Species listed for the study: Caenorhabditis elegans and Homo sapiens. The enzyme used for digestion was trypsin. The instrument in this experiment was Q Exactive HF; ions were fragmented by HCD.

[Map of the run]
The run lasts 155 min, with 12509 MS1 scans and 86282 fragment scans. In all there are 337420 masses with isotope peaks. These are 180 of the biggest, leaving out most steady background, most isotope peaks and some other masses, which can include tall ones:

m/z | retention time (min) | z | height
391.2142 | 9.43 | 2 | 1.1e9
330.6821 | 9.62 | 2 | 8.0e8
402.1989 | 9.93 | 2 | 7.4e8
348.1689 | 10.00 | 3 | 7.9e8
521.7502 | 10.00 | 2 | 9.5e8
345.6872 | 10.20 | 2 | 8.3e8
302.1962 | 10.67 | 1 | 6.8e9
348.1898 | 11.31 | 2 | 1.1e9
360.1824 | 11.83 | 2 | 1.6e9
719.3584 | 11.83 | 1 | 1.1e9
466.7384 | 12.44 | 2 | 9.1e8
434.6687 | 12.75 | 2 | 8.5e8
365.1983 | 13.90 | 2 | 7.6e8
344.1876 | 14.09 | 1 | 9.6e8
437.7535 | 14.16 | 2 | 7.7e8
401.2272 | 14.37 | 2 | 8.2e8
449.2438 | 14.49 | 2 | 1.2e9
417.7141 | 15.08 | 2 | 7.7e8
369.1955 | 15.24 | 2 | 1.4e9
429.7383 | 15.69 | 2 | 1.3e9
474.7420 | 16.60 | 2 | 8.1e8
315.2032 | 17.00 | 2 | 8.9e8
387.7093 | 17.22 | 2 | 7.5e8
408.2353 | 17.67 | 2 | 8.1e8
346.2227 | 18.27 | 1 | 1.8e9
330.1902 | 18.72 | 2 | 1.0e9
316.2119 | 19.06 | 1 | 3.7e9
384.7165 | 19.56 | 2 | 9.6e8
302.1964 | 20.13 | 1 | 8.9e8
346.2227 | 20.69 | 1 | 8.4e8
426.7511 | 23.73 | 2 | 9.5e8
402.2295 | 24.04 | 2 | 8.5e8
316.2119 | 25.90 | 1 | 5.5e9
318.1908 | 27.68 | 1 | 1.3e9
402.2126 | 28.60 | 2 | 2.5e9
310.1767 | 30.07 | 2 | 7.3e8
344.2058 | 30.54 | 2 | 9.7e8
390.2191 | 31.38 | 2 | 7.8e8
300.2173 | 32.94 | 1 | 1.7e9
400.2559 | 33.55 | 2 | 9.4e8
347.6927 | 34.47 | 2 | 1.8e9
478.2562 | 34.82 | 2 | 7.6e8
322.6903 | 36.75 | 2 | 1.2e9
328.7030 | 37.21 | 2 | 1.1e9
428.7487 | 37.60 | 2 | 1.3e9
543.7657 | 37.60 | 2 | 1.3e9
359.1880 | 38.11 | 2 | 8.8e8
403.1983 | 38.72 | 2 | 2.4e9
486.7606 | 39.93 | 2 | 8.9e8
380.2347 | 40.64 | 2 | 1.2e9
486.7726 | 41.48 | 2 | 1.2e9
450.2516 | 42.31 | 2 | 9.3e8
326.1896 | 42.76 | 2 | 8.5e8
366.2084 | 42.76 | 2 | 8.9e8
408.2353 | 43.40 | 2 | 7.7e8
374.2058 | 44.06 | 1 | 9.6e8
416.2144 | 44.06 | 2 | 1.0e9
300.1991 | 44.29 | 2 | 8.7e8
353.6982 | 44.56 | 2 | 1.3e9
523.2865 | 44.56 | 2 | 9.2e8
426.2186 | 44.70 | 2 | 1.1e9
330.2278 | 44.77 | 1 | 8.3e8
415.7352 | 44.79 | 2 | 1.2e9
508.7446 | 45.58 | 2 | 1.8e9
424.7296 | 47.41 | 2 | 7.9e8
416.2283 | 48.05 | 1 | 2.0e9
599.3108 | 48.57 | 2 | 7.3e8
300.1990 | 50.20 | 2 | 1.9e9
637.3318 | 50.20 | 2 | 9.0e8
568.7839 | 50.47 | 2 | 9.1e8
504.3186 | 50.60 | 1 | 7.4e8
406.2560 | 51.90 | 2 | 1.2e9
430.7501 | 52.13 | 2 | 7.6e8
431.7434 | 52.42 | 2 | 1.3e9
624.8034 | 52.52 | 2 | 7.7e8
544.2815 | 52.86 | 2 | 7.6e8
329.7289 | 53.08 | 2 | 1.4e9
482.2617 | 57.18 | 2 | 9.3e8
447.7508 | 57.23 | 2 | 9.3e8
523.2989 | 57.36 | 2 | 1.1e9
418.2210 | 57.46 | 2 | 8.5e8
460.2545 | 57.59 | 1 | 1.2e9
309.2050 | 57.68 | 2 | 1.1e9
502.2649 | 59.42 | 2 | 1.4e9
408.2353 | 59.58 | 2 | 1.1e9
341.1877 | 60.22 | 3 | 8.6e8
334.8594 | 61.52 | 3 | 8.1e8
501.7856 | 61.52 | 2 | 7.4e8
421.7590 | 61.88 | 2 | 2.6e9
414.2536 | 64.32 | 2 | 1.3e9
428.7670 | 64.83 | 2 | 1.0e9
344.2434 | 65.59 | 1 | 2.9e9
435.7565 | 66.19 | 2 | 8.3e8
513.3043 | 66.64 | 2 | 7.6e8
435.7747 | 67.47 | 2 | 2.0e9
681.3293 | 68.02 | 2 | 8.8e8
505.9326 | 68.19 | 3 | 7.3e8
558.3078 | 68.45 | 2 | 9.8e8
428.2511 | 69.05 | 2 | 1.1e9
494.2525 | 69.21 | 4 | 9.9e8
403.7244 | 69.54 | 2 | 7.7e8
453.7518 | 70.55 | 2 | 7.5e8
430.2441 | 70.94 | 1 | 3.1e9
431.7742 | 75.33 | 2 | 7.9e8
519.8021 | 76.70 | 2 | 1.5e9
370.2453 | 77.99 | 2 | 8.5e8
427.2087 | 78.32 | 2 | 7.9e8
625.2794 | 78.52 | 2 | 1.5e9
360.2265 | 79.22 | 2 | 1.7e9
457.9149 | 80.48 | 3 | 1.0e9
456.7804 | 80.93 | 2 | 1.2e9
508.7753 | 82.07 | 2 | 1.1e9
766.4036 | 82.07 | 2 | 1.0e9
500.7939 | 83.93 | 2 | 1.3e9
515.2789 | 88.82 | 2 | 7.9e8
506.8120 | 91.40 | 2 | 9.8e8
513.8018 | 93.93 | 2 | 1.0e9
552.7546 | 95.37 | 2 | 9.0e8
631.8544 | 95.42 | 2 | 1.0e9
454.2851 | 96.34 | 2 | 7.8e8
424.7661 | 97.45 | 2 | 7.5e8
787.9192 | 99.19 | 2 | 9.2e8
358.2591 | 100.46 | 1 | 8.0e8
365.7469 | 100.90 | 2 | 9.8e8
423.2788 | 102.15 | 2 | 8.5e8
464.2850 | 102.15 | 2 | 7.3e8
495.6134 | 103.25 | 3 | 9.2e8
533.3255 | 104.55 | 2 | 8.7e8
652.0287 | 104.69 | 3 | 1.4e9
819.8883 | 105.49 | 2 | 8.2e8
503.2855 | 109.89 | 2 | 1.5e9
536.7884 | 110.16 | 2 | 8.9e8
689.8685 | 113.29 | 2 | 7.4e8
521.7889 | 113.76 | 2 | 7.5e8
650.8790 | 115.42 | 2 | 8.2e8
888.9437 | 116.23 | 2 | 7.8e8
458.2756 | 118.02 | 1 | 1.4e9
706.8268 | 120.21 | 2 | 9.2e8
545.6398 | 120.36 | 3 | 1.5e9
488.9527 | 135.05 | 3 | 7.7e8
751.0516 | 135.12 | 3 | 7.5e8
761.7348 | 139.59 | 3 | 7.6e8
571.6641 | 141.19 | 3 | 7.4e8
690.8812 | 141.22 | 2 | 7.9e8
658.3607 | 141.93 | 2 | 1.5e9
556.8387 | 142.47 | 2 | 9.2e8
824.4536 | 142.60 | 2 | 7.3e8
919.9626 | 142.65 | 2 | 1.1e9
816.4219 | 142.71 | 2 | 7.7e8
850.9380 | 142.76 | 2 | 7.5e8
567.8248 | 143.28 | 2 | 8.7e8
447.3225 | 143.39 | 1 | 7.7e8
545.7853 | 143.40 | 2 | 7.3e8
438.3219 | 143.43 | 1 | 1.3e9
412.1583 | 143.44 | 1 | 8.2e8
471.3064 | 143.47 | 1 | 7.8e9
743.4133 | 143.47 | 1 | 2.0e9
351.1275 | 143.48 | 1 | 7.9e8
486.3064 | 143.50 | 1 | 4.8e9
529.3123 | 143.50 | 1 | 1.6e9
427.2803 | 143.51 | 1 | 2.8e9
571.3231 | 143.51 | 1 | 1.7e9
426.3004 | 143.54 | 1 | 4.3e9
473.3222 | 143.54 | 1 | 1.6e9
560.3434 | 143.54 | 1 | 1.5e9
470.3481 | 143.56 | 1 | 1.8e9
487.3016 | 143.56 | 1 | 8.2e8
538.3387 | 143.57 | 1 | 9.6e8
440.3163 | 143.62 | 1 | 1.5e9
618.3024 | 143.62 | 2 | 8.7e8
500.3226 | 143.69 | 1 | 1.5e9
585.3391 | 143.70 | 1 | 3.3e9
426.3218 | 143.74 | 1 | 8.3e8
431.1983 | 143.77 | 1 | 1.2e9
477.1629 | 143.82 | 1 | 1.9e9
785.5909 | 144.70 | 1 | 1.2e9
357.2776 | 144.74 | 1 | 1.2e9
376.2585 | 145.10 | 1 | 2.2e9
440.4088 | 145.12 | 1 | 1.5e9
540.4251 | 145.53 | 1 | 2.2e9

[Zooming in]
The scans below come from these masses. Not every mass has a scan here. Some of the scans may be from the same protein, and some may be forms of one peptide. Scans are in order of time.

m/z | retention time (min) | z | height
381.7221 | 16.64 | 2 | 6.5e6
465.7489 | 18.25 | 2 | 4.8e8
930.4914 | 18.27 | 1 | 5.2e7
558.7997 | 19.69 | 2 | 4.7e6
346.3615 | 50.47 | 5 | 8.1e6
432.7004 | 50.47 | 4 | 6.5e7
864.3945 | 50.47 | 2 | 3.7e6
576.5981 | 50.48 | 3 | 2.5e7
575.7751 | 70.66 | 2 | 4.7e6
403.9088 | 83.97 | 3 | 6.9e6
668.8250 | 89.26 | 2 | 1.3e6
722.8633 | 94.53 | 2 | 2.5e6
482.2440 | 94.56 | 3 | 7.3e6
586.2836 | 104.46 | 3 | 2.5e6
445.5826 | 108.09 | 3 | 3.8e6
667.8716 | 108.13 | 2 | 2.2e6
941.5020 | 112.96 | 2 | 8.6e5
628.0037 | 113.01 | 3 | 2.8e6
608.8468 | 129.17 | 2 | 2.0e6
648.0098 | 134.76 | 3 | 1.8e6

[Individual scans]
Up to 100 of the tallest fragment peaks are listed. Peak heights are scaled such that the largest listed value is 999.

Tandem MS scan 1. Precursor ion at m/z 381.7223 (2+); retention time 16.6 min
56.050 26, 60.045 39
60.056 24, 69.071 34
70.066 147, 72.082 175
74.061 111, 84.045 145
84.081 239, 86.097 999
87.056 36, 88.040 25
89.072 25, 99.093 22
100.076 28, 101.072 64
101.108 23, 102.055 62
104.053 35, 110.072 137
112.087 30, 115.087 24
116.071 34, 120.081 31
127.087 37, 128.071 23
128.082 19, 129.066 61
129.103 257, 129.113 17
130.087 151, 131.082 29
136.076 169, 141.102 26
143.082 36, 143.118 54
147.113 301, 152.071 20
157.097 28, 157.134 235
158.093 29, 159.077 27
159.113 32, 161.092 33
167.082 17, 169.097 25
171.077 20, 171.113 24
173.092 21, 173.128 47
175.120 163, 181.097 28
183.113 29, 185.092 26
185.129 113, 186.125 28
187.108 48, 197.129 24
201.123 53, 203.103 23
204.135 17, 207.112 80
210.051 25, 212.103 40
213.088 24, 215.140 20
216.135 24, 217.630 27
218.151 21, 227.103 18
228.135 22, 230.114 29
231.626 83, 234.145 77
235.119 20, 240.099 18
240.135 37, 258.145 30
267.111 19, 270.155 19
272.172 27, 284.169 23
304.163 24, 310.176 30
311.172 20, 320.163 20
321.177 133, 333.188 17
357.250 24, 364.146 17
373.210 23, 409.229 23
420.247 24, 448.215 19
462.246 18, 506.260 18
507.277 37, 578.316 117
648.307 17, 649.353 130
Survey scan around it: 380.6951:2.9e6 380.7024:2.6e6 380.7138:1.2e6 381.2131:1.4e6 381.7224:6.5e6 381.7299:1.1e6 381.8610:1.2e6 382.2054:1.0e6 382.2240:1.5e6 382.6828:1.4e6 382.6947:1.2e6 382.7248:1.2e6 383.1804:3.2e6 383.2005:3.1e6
Assignments:
- y1, 147.113
- y2, 234.145
- y3, 321.177
- y4, 420.247
- y5, 507.277
- y6, 578.316
- y7, 649.353
- b2, 185.129
- y1-H2O, 129.103
- y1-NH3, 130.087
- y2-H2O, 216.135
- a2, 157.134
- parent-NH3++, 373.210
- internal AA-CO, 115.087
- internal AS-CO, 131.082
- internal AA, 143.082
- internal AS, 159.077
- internal SV-CO, 159.113
- internal SV-H2O, 169.097
- internal SV, 187.108
- internal AAS-H2O, 212.103
- internal AAS, 230.114
- internal ASV-H2O, 240.135
- internal ASV, 258.145
- imm(S), 60.045
- imm(V), 72.082
- imm(K-NH3), 84.081
- imm(L/I), 86.097
- imm(K), 101.108
Candidates, best first: {"IAASVSSK": "almost certain, 99%"}

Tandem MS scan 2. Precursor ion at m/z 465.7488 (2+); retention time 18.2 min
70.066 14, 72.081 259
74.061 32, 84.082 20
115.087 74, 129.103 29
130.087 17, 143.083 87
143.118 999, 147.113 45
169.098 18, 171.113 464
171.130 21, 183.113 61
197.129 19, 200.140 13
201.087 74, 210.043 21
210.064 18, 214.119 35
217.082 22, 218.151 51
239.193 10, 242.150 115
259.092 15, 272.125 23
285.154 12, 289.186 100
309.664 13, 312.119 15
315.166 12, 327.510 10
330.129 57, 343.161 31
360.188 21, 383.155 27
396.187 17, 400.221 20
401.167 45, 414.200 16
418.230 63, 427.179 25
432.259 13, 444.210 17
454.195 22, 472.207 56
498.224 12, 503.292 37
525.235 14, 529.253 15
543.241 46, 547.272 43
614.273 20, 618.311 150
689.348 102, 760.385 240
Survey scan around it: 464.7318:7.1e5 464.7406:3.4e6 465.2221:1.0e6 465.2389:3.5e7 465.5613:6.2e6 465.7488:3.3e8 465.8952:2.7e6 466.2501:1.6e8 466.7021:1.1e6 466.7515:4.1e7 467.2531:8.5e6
Assignments:
- y1, 147.113
- y2, 218.151
- y3, 289.186
- y4, 418.230
- y5, 547.272
- y6, 618.311
- y7, 689.348
- y8, 760.385
- b2, 171.113
- b3, 242.150
- y1-H2O, 129.103
- y1-NH3, 130.087
- y2-H2O, 200.140
- y4-H2O, 400.221
- a2, 143.118
- internal AA-CO, 115.087
- internal AA, 143.083
- internal AE, 201.087
- internal AAA, 214.119
- internal EE, 259.092
- internal AAE, 272.125
- internal AEE-H2O, 312.119
- internal AEE, 330.129
- internal AAAE, 343.161
- internal AAEE, 401.167
- imm(V), 72.081
- imm(K-NH3), 84.082
Candidates, best first: {"AVAAAEEAAK": "almost certain, 99%"}

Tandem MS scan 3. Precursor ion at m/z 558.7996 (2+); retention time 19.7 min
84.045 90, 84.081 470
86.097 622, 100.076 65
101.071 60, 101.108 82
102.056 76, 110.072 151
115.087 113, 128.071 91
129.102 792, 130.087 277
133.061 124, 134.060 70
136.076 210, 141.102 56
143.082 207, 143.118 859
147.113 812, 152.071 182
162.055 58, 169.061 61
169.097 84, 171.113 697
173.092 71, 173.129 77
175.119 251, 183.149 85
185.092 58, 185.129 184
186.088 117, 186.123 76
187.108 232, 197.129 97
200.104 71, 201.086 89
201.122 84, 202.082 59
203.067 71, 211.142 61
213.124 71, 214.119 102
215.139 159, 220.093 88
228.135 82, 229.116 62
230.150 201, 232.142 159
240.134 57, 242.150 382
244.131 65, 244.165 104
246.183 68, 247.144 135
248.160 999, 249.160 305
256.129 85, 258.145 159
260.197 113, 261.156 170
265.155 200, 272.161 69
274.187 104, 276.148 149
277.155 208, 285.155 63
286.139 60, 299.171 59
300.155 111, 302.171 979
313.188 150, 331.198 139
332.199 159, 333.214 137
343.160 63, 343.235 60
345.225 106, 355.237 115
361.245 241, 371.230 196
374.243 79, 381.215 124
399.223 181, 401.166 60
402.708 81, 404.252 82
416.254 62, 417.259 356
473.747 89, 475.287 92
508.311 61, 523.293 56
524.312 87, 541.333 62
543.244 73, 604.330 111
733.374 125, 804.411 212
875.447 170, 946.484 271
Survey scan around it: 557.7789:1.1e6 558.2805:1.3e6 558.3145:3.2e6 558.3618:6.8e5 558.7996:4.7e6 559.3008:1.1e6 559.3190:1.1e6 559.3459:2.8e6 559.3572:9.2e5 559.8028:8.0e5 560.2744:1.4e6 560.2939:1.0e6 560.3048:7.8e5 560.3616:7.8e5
Compared with scan 2, the neutral mass is about 186.10 Da heavier. Recurring here: scan 2's b2, b3 and y1. Moved by the same mass: that scan's y2 to 404.252 (y3 here), y3 to 475.287 (y4 here), y4 to 604.330 (y5 here), y5 to 733.374 (y6 here), y6 to 804.411 (y7 here).
Assignments:
- y1, 147.113
- y2, 333.214
- y3, 404.252
- y4, 475.287
- y5, 604.330
- y6, 733.374
- y7, 804.411
- y7++, 402.708
- y8, 875.447
- y9, 946.484
- y9++, 473.747
- b2, 171.113
- b3, 242.150
- b4, 313.188
- y1-H2O, 129.102
- y1-NH3, 130.087
- a2, 143.118
- internal AAA, 214.119
- internal AAAE, 343.160
- internal AAEE, 401.166
- imm(E-H2O), 84.045
- imm(K-NH3), 84.081
- imm(K), 101.108
- imm(E), 102.056
Candidates, best first: {"AVAAAEEAAK[Carboxymethyl]K": "more likely than not, 75%"}

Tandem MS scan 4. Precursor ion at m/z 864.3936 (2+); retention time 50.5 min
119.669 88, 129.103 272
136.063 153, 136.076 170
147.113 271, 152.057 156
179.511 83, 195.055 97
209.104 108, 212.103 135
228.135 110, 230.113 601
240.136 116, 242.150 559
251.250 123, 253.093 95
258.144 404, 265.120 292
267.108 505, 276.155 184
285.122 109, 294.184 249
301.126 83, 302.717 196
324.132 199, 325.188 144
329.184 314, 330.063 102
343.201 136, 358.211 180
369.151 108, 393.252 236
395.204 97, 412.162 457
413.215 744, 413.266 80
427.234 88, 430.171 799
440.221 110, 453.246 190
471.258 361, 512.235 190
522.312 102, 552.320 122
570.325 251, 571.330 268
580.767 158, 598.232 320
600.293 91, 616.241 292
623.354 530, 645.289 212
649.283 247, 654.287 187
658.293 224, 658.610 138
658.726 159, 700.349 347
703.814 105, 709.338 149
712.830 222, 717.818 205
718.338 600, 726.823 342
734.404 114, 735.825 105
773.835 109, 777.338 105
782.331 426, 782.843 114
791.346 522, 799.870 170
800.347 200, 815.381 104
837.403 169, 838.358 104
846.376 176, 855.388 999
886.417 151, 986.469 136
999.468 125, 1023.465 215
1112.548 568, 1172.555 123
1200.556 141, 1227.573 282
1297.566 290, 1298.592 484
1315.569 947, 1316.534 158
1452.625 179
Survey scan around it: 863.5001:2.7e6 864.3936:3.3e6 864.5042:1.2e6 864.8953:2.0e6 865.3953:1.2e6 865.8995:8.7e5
Assignments:
- y1, 147.113
- y2, 276.155
- y3, 413.215
- y7, 999.468
- y8, 1112.548
- y9, 1227.573
- y10, 1298.592
- y11++, 718.338
- y12++, 799.870
- b3, 430.171
- b5, 616.241
- b9, 1200.556
- b10, 1315.569
- b10++, 658.293
- b11, 1452.625
- b11++, 726.823
- b12++, 791.346
- y1-H2O, 129.103
- y2-H2O, 258.144
- y3-H2O, 395.204
- y11-H2O++, 709.338
- b3-H2O, 412.162
- b5-H2O, 598.232
- b10-H2O, 1297.566
- b10-H2O++, 649.283
- b11-H2O++, 717.818
- b12-H2O++, 782.331
- a2, 265.120
- a9, 1172.555
- parent-H2O++, 855.388
- internal HA, 209.104
- internal DH, 253.093
- internal HE, 267.108
- internal HAD, 324.132
- imm(Y), 136.076
Candidates, best first: {"EYHADIREWDHEK": "almost certain, 99%"}

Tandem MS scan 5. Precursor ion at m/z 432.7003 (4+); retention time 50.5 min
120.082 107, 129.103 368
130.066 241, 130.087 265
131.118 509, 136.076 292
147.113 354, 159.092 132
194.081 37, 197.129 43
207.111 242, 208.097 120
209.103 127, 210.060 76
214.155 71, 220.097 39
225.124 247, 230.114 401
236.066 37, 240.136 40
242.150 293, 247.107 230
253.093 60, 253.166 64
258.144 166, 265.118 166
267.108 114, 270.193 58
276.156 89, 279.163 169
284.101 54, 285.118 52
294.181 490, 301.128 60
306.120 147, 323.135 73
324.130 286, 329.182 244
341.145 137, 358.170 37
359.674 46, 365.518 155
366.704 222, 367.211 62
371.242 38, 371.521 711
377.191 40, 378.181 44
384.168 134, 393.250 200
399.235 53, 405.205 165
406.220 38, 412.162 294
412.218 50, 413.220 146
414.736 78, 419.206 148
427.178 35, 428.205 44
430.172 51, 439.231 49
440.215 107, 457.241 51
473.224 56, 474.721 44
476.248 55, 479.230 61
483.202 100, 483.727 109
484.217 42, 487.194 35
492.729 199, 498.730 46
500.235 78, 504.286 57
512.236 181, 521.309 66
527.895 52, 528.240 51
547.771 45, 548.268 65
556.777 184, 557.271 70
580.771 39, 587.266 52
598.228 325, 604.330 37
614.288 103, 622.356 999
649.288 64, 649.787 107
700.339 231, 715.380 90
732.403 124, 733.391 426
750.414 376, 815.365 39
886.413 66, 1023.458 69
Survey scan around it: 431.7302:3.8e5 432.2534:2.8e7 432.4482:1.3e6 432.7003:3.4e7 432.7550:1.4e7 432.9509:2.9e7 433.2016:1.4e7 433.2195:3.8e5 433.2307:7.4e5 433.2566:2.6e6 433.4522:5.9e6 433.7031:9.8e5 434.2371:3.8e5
Same neutral mass as scan 4, in a different charge state and at about the same time. Shared peaks include scan 4's b3, y1, y2 and y3.
Assignments:
- y1, 147.113
- y2, 276.156
- y3, 413.220
- y3++, 207.111
- y4, 528.240
- y7++, 500.235
- y8++, 556.777
- y8+++, 371.521
- y9++, 614.288
- y11+++, 479.230
- y11++++, 359.674
- b3, 430.172
- b12+++, 527.895
- y1-H2O, 129.103
- y1-NH3, 130.087
- y2-H2O, 258.144
- y2-NH3++, 130.066
- y8-H2O++, 547.771
- y8-NH3++, 548.268
- b3-H2O, 412.162
- b4-H2O, 483.202
- b5-H2O, 598.228
- b8-H2O++, 498.730
- b10-H2O++, 649.288
- a2, 265.118
- internal HAD, 324.130
- internal IRE, 399.235
- internal YHAD, 487.194
- imm(Y), 136.076
- imm(W), 159.092
Candidates, best first: {"EYHADIREWDHEK": "almost certain, 99%"}

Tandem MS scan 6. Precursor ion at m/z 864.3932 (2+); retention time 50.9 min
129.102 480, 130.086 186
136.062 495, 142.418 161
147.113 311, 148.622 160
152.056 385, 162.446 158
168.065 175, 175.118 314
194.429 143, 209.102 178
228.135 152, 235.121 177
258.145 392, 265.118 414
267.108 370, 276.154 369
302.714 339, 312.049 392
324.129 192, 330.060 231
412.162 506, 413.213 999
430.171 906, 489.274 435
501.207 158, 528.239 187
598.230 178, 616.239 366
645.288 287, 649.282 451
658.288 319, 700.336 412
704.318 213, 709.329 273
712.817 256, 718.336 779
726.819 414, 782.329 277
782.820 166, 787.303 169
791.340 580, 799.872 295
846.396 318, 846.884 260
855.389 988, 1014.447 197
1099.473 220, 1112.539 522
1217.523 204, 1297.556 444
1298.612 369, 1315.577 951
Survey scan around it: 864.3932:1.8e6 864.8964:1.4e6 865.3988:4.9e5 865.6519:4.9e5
The same neutral mass as scan 5, in a different charge state and at about the same time. Recurring here: scan 5's b3, y1, y2, y3 and y4.
Assignments:
- y1, 147.113
- y2, 276.154
- y3, 413.213
- y4, 528.239
- y8, 1112.539
- y10, 1298.612
- y11++, 718.336
- y12++, 799.872
- b3, 430.171
- b4, 501.207
- b5, 616.239
- b8, 1014.447
- b10, 1315.577
- b10++, 658.288
- b11++, 726.819
- b12++, 791.340
- y1-H2O, 129.102
- y1-NH3, 130.086
- y2-H2O, 258.145
- y11-H2O++, 709.329
- b3-H2O, 412.162
- b5-H2O, 598.230
- b10-H2O, 1297.556
- b10-H2O++, 649.282
- b12-H2O++, 782.329
- b12-NH3++, 782.820
- a2, 265.118
- parent-H2O++, 855.389
- internal HA, 209.102
- internal HE, 267.108
- internal HAD, 324.129
Candidates, best first: {"EYHADIREWDHEK": "almost certain, 99%"}

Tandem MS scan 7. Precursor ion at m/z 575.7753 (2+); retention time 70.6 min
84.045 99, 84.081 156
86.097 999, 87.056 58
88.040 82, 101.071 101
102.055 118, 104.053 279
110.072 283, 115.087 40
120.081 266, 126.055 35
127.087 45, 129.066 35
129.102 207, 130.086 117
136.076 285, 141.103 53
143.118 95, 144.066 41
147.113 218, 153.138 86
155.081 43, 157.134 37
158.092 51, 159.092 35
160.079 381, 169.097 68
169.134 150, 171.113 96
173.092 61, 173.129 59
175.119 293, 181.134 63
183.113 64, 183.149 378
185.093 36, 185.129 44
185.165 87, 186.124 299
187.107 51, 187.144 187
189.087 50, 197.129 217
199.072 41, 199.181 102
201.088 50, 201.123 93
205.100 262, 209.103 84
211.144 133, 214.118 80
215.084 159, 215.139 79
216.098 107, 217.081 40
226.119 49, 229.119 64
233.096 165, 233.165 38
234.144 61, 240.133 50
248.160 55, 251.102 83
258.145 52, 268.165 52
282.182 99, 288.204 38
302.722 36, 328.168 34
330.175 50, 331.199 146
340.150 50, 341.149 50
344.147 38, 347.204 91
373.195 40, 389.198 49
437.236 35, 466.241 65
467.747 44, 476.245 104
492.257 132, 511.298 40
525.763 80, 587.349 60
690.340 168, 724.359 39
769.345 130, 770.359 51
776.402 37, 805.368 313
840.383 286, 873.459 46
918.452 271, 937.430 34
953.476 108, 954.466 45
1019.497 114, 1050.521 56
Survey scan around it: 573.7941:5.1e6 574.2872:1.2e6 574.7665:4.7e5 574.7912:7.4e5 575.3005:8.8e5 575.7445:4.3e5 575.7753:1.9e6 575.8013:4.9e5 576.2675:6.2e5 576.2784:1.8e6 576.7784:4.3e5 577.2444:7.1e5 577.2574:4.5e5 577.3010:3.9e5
Assignments:
- y1, 175.119
- y3, 347.204
- y4, 476.245
- y6, 690.340
- y7, 805.368
- y8, 918.452
- y9, 1019.497
- b2, 233.096
- y1-NH3, 158.092
- y3-NH3, 330.175
- b2-H2O, 215.084
- b3-H2O, 328.168
- a2, 205.100
- internal LDD, 344.147
- imm(E-H2O), 84.045
- imm(L/I), 86.097
- imm(D), 88.040
- imm(E), 102.055
- imm(M), 104.053
Candidates, best first: {"MTLDDVETAR": "almost certain, 99%"}
Another precursor seems to contribute: VPIASTDFSGR [z=2] - b2 197.129, y4 466.241, y7 769.345, y8 840.383, y10 1050.521

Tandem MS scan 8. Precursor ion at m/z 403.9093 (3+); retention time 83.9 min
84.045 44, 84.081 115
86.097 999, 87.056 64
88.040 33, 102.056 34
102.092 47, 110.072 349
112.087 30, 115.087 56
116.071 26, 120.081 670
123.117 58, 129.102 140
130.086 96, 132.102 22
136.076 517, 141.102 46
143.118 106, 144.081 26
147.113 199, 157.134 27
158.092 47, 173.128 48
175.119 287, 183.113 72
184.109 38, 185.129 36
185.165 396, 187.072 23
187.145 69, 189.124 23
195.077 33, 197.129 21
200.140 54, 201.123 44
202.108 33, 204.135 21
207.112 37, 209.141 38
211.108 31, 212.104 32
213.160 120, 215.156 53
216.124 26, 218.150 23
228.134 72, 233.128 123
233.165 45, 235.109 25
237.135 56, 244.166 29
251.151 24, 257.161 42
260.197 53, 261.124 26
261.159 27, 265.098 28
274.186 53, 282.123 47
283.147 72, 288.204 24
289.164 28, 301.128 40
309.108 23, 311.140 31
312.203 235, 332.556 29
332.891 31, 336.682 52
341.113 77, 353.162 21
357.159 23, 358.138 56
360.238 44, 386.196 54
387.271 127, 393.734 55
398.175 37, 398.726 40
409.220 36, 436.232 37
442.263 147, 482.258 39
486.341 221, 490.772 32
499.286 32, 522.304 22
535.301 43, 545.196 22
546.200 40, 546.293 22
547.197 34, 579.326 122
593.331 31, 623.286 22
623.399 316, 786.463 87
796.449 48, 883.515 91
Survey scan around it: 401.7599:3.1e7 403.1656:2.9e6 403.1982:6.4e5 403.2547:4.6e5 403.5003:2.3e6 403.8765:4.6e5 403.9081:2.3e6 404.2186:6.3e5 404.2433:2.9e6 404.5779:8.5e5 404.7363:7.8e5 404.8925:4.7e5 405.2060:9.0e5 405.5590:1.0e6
Assignments:
- y1, 175.119
- y2, 274.186
- y3, 387.271
- y4, 486.341
- y5, 623.399
- y5++, 312.203
- y6, 786.463
- y6++, 393.734
- y7, 883.515
- y7++, 442.263
- y8++, 499.286
- b2, 213.160
- y1-NH3, 158.092
- y2-NH3, 257.161
- y8-NH3++, 490.772
- a2, 185.165
- internal NP-CO, 184.109
- internal LN-CO, 200.140
- internal HV-CO, 209.141
- internal NP, 212.104
- internal LN, 228.134
- internal PY-CO, 233.128
- internal HV, 237.135
- internal PY, 261.124
- internal YH, 301.128
- imm(L/I), 86.097
- imm(N), 87.056
- imm(H), 110.072
- imm(R-NH3), 112.087
- imm(Y), 136.076
Candidates, best first: {"VLNPYHVIVR": "almost certain, 99%"}

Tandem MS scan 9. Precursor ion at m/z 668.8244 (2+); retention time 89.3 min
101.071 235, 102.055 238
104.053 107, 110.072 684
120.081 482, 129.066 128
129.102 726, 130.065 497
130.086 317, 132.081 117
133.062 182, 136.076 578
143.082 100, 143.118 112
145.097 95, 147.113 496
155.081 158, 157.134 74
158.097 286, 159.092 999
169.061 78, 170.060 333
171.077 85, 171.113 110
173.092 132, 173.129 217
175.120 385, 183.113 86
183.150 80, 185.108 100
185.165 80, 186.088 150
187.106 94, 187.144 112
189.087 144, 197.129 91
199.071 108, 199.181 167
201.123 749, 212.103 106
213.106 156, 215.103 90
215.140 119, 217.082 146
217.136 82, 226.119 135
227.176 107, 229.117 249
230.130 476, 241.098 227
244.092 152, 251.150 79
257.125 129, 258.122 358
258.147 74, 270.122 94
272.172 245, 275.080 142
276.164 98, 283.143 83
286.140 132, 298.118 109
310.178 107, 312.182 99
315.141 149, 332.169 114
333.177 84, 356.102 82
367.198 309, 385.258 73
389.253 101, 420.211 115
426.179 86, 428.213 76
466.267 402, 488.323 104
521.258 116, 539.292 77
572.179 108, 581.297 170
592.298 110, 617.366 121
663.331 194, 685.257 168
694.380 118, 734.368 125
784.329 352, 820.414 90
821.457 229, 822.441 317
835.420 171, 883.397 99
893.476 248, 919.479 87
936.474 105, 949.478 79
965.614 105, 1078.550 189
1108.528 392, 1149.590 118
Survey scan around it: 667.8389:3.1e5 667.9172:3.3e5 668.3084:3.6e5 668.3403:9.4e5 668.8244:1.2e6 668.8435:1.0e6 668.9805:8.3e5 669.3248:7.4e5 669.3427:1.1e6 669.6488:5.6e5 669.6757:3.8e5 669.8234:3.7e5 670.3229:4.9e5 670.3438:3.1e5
Assignments:
- y1, 175.120
- y2, 276.164
- y3, 389.253
- y4, 488.323
- y5, 617.366
- y7, 821.457
- y8, 936.474
- y10, 1108.528
- b2, 229.117
- b3, 286.140
- a2, 201.123
- a3, 258.147
- imm(E), 102.055
- imm(F), 120.081
Candidates, best first: {"VEGDDGFEVITR": "almost certain, 99%"}
Another precursor seems to contribute: WAGQAGALDVGYK [z=2] - y1 147.113, b2 258.122, y2 310.178, y3 367.198, y4 466.267, y5 581.297, y6 694.380, y8 822.441, y9 893.476, y11 1078.550, y12 1149.590

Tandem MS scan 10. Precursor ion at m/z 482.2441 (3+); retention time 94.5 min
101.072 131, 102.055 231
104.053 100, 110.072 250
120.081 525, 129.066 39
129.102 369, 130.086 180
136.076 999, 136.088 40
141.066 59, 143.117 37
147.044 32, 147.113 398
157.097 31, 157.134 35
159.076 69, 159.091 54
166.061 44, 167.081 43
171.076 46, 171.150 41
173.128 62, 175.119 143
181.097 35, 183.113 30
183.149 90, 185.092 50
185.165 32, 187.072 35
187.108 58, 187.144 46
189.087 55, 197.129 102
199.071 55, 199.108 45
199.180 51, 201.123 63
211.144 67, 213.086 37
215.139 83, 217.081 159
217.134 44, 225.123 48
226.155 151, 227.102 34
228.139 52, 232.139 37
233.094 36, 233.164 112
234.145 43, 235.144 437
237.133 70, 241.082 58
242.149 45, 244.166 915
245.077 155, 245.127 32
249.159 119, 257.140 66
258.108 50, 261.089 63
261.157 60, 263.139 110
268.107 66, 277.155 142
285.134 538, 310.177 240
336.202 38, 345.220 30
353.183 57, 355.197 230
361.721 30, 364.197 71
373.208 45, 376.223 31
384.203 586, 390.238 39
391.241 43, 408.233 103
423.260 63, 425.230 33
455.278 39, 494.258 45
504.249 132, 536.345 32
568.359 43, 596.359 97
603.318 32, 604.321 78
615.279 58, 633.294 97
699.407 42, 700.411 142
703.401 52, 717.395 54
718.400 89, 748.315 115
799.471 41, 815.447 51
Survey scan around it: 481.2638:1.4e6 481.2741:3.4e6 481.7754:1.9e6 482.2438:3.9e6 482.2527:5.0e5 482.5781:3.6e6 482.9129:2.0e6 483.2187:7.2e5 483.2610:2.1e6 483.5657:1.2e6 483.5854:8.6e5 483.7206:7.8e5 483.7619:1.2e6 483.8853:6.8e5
Assignments:
- y1, 147.113
- y2, 244.166
- y3, 373.208
- y3++, 187.108
- y4, 504.249
- y5, 633.294
- y6, 748.315
- b2, 285.134
- b3, 384.203
- b5, 596.359
- y1-H2O, 129.102
- y1-NH3, 130.086
- y2-H2O, 226.155
- y3-H2O, 355.197
- y5-H2O, 615.279
- a2, 257.140
- a5, 568.359
- internal HVV, 336.202
- imm(E), 102.055
- imm(M), 104.053
- imm(H), 110.072
- imm(F), 120.081
Candidates, best first: {"FHVVLTDEMEPK": "almost certain, 99%"}

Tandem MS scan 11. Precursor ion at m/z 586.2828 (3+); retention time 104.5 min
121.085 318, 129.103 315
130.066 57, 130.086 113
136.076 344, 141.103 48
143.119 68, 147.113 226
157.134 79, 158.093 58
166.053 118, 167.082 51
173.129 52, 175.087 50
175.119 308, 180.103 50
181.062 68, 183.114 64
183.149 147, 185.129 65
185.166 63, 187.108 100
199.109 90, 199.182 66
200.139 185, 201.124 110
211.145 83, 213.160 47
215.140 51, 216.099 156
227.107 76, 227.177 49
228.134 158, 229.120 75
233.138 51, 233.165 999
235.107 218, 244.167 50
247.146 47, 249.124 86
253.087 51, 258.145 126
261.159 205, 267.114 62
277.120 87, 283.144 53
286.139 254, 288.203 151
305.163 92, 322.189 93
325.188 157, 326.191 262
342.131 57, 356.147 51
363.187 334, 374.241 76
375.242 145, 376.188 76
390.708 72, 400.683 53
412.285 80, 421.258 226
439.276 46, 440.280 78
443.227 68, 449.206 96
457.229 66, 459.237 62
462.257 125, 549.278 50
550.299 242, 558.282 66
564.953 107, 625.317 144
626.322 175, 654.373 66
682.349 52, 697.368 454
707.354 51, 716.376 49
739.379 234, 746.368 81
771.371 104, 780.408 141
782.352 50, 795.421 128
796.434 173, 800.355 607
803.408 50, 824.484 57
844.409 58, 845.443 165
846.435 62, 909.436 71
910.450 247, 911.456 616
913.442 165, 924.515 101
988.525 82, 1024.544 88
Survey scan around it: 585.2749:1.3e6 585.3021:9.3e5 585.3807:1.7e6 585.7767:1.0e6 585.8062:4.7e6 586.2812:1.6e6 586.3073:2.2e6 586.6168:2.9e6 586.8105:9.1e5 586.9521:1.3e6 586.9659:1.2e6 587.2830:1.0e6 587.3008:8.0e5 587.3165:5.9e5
Assignments:
- y1, 175.119
- y2, 322.189
- y3, 421.258
- y4, 550.299
- y5, 697.368
- y6, 844.409
- y12++, 771.371
- b2, 216.099
- b4, 459.237
- b7, 800.355
- b7++, 400.683
- b8, 913.442
- b8++, 457.229
- y1-NH3, 158.093
- y2-NH3, 305.163
- y6-CH4SO, 780.408
- y12-CH4SO++, 739.379
- b7-H2O, 782.352
- parent-CH4SO+++, 564.953
- internal PED, 342.131
- internal FEV, 376.188
Candidates, best first: {"SQSRPEDIM[Oxidation]FEVFR": "almost certain, 99%"}

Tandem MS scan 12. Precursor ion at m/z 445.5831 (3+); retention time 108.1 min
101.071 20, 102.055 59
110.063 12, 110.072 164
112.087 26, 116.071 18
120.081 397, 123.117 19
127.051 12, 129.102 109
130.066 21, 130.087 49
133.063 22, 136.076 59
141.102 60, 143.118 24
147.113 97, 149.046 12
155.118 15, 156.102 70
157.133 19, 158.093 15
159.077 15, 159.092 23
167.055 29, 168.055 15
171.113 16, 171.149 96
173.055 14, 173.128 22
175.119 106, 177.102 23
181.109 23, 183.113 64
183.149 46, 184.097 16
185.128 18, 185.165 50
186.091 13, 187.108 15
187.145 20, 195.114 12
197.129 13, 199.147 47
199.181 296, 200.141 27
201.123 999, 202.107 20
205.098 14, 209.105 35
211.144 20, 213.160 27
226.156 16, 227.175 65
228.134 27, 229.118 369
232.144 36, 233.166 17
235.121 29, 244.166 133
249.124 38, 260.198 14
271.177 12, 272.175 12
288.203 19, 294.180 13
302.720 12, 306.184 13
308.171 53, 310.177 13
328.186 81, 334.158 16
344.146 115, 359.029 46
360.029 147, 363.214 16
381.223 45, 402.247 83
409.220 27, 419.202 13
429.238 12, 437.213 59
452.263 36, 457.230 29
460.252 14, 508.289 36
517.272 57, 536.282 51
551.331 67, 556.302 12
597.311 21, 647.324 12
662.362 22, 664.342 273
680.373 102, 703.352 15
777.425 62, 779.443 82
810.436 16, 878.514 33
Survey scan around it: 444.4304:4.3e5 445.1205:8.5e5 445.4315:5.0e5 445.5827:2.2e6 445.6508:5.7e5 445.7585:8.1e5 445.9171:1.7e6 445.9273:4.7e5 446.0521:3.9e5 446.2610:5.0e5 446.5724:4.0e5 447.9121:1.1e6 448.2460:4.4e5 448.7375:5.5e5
Assignments:
- y1, 147.113
- y2, 244.166
- y3, 381.223
- y4, 452.263
- y5, 551.331
- y6, 680.373
- y7, 779.443
- y8, 878.514
- b2, 229.118
- b3, 344.146
- b4, 457.230
- b5, 556.302
- y1-H2O, 129.102
- y1-NH3, 130.087
- y2-H2O, 226.156
- y3-H2O, 363.214
- y6-H2O, 662.362
- a2, 201.123
- a4, 429.238
- internal VAH, 308.171
- internal DLV, 328.186
- internal EVAH, 437.213
- imm(E), 102.055
- imm(H), 110.072
Candidates, best first: {"DIDLVVEVAHPK": "almost certain, 99%"}

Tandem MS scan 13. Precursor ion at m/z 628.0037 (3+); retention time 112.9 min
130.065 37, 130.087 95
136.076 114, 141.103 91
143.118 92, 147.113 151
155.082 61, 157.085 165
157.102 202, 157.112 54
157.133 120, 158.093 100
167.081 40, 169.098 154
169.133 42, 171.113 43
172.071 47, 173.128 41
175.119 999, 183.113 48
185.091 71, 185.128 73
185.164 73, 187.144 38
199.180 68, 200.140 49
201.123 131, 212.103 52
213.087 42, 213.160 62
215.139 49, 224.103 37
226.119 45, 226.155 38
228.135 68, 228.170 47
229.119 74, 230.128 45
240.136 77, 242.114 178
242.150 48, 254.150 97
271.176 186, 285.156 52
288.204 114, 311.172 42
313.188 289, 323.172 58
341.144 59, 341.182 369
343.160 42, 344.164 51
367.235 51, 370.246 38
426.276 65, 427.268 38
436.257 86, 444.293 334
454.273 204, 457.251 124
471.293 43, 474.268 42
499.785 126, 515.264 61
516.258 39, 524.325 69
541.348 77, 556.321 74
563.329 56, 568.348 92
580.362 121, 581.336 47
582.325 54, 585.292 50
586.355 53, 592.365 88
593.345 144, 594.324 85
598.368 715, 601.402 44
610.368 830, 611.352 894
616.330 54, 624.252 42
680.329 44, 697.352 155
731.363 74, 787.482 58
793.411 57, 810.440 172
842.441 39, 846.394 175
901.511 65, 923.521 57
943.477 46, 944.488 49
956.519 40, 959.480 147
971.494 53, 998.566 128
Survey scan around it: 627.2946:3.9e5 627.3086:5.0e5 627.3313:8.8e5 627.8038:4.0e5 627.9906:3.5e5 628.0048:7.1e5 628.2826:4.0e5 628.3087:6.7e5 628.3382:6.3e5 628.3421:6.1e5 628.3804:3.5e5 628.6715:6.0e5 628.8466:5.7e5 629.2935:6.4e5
Assignments:
- y1, 147.113
- y4, 474.268
- y6, 731.363
- y7, 846.394
- y8, 959.480
- b2, 229.119
- b4, 454.273
- b6, 697.352
- b7, 810.440
- b8, 923.521
- y1-NH3, 130.087
- y2-H2O, 228.170
- b4-H2O, 436.257
- b6-NH3, 680.329
- b7-NH3, 793.411
- a2, 201.123
Candidates, best first: {"DLKPENLLLDEQNNVK": "highly likely, 90%"}

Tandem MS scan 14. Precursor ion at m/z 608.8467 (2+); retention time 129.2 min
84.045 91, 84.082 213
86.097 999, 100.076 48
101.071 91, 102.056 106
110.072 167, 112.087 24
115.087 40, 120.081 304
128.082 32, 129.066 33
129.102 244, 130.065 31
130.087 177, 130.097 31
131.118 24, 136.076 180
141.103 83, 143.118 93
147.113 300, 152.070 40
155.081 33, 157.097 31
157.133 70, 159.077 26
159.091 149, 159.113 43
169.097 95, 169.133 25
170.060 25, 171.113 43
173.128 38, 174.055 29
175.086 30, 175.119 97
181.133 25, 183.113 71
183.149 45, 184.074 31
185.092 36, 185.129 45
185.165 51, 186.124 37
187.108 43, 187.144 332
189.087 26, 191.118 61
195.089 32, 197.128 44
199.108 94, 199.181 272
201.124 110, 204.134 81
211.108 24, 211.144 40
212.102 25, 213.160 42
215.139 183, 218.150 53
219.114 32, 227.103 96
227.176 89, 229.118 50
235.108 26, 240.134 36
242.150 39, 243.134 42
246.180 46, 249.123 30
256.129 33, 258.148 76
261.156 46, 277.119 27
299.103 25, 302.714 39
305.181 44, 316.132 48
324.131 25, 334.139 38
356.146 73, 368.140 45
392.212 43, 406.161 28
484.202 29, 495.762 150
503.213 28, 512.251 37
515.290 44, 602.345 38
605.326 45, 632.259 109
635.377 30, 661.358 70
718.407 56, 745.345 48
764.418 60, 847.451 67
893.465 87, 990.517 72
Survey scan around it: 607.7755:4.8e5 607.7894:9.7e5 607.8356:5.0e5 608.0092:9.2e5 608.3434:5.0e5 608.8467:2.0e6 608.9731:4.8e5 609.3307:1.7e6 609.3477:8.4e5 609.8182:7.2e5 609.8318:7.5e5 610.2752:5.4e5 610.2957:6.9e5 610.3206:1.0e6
Assignments:
- y1, 147.113
- y2, 246.180
- y5, 635.377
- y6, 764.418
- y7, 893.465
- y8, 990.517
- y8++, 495.762
- b2, 227.176
- y1-H2O, 129.102
- y1-NH3, 130.087
- a2, 199.181
- internal PEE, 356.146
- internal EEF, 406.161
- internal PEEF, 503.213
- internal PEEFE, 632.259
- internal PEEFEI, 745.345
- imm(E-H2O), 84.045
- imm(K-NH3), 84.082
- imm(L/I), 86.097
- imm(E), 102.056
- imm(F), 120.081
Candidates, best first: {"LLPEEFEIVK": "almost certain, 99%"}

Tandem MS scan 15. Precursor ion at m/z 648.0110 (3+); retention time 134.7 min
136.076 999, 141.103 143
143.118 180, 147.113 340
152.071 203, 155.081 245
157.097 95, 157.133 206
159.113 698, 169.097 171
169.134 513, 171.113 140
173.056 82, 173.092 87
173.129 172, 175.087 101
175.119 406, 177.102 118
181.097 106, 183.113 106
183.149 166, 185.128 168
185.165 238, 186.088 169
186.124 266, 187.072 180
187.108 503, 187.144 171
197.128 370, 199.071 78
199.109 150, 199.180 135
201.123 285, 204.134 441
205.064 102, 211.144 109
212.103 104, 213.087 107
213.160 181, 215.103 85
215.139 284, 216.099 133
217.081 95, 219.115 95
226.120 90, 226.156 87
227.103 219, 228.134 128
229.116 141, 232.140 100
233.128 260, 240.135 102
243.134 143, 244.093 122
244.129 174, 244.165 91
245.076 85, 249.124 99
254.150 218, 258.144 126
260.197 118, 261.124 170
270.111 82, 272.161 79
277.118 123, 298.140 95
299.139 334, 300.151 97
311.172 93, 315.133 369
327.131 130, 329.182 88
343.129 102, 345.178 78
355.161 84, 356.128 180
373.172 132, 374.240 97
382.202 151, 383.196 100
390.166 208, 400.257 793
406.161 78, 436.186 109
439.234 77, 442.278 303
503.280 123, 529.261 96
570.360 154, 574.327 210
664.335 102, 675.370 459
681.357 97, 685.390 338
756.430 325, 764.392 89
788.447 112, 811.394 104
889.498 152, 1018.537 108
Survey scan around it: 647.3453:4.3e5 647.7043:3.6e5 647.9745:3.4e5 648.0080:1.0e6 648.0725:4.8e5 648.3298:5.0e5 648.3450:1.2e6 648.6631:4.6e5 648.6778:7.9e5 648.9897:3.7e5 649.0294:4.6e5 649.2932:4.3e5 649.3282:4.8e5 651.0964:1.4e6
Assignments:
- y1, 147.113
- y2, 260.197
- y3, 374.240
- y4, 503.280
- y6, 675.370
- y7, 788.447
- y8, 889.498
- y9, 1018.537
- b2, 187.108
- b3, 244.129
- b4, 373.172
- b9, 811.394
- y6-H2O++, 329.182
- b2-H2O, 169.097
- b3-H2O, 226.120
- b4-H2O, 355.161
- a2, 159.113
- a4, 345.178
- internal PGV, 254.150
- internal AEN, 315.133
- internal VGEP, 383.196
Candidates, best first: {"SVGEPGVQGLETLTAENLK": "almost certain, 99%"}

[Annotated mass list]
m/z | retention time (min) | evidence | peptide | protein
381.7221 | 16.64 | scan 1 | IAASVSSK | aak-2
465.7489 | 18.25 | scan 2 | AVAAAEEAAK | ATP synthase F(0) complex subunit e, mitochondrial (Q21732)
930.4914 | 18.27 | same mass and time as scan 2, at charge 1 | AVAAAEEAAK | ATP synthase F(0) complex subunit e, mitochondrial (Q21732)
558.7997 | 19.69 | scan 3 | AVAAAEEAAK[Carboxymethyl]K (uncertain) | ATP synthase F(0) complex subunit e, mitochondrial (Q21732), if the peptide is right
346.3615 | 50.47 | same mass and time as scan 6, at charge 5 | EYHADIREWDHEK | ATP synthase F(0) complex subunit e, mitochondrial (Q21732)
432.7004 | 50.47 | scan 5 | EYHADIREWDHEK | ATP synthase F(0) complex subunit e, mitochondrial (Q21732)
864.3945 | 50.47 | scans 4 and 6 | EYHADIREWDHEK | ATP synthase F(0) complex subunit e, mitochondrial (Q21732)
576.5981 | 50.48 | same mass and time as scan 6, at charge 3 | EYHADIREWDHEK | ATP synthase F(0) complex subunit e, mitochondrial (Q21732)
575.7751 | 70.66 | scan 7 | MTLDDVETAR | DUF5683 domain-containing protein (Q95QB7)
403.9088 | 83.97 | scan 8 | VLNPYHVIVR | aak-2
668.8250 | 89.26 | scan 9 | VEGDDGFEVITR | Aspartate dehydrogenase domain-containing protein (C0P278)
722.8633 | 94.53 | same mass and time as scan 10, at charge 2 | FHVVLTDEMEPK | DUF5683 domain-containing protein (Q95QB7)
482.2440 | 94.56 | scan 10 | FHVVLTDEMEPK | DUF5683 domain-containing protein (Q95QB7)
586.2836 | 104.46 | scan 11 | SQSRPEDIM[Oxidation]FEVFR | aak-2
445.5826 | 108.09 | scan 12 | DIDLVVEVAHPK | Aspartate dehydrogenase domain-containing protein (C0P278)
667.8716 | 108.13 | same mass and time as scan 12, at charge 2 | DIDLVVEVAHPK | Aspartate dehydrogenase domain-containing protein (C0P278)
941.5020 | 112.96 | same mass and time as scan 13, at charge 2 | DLKPENLLLDEQNNVK | aak-2
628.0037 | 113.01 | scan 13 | DLKPENLLLDEQNNVK | aak-2
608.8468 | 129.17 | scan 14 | LLPEEFEIVK | Aspartate dehydrogenase domain-containing protein (C0P278)
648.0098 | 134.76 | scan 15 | SVGEPGVQGLETLTAENLK | Aspartate dehydrogenase domain-containing protein (C0P278)

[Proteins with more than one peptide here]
- Scans 1, 8, 11 and 13: 4 peptides of 5'-AMP-activated protein kinase catalytic subunit alpha-2 (aak-2, Q95ZQ4). These scans cover residues 210-225, 437-444, 471-484 and 495-504 of its 626 residues.
- Scans 2, 4, 5 and 6: 2 peptides of ATP synthase F(0) complex subunit e, mitochondrial (CELE_R04F11.2, Q21732). These scans cover residues 48-70 of its 107 residues. Scan 3 may belong here too.
- Scans 7 and 10: 2 peptides of DUF5683 domain-containing protein (CELE_R144.11, Q95QB7). These scans cover residues 70-81 and 100-109 of its 307 residues.
- Scans 9, 12, 14 and 15: 4 peptides of Aspartate dehydrogenase domain-containing protein (CELE_F17C8.9, C0P278). These scans cover residues 24-33, 38-68 and 224-235 of its 271 residues.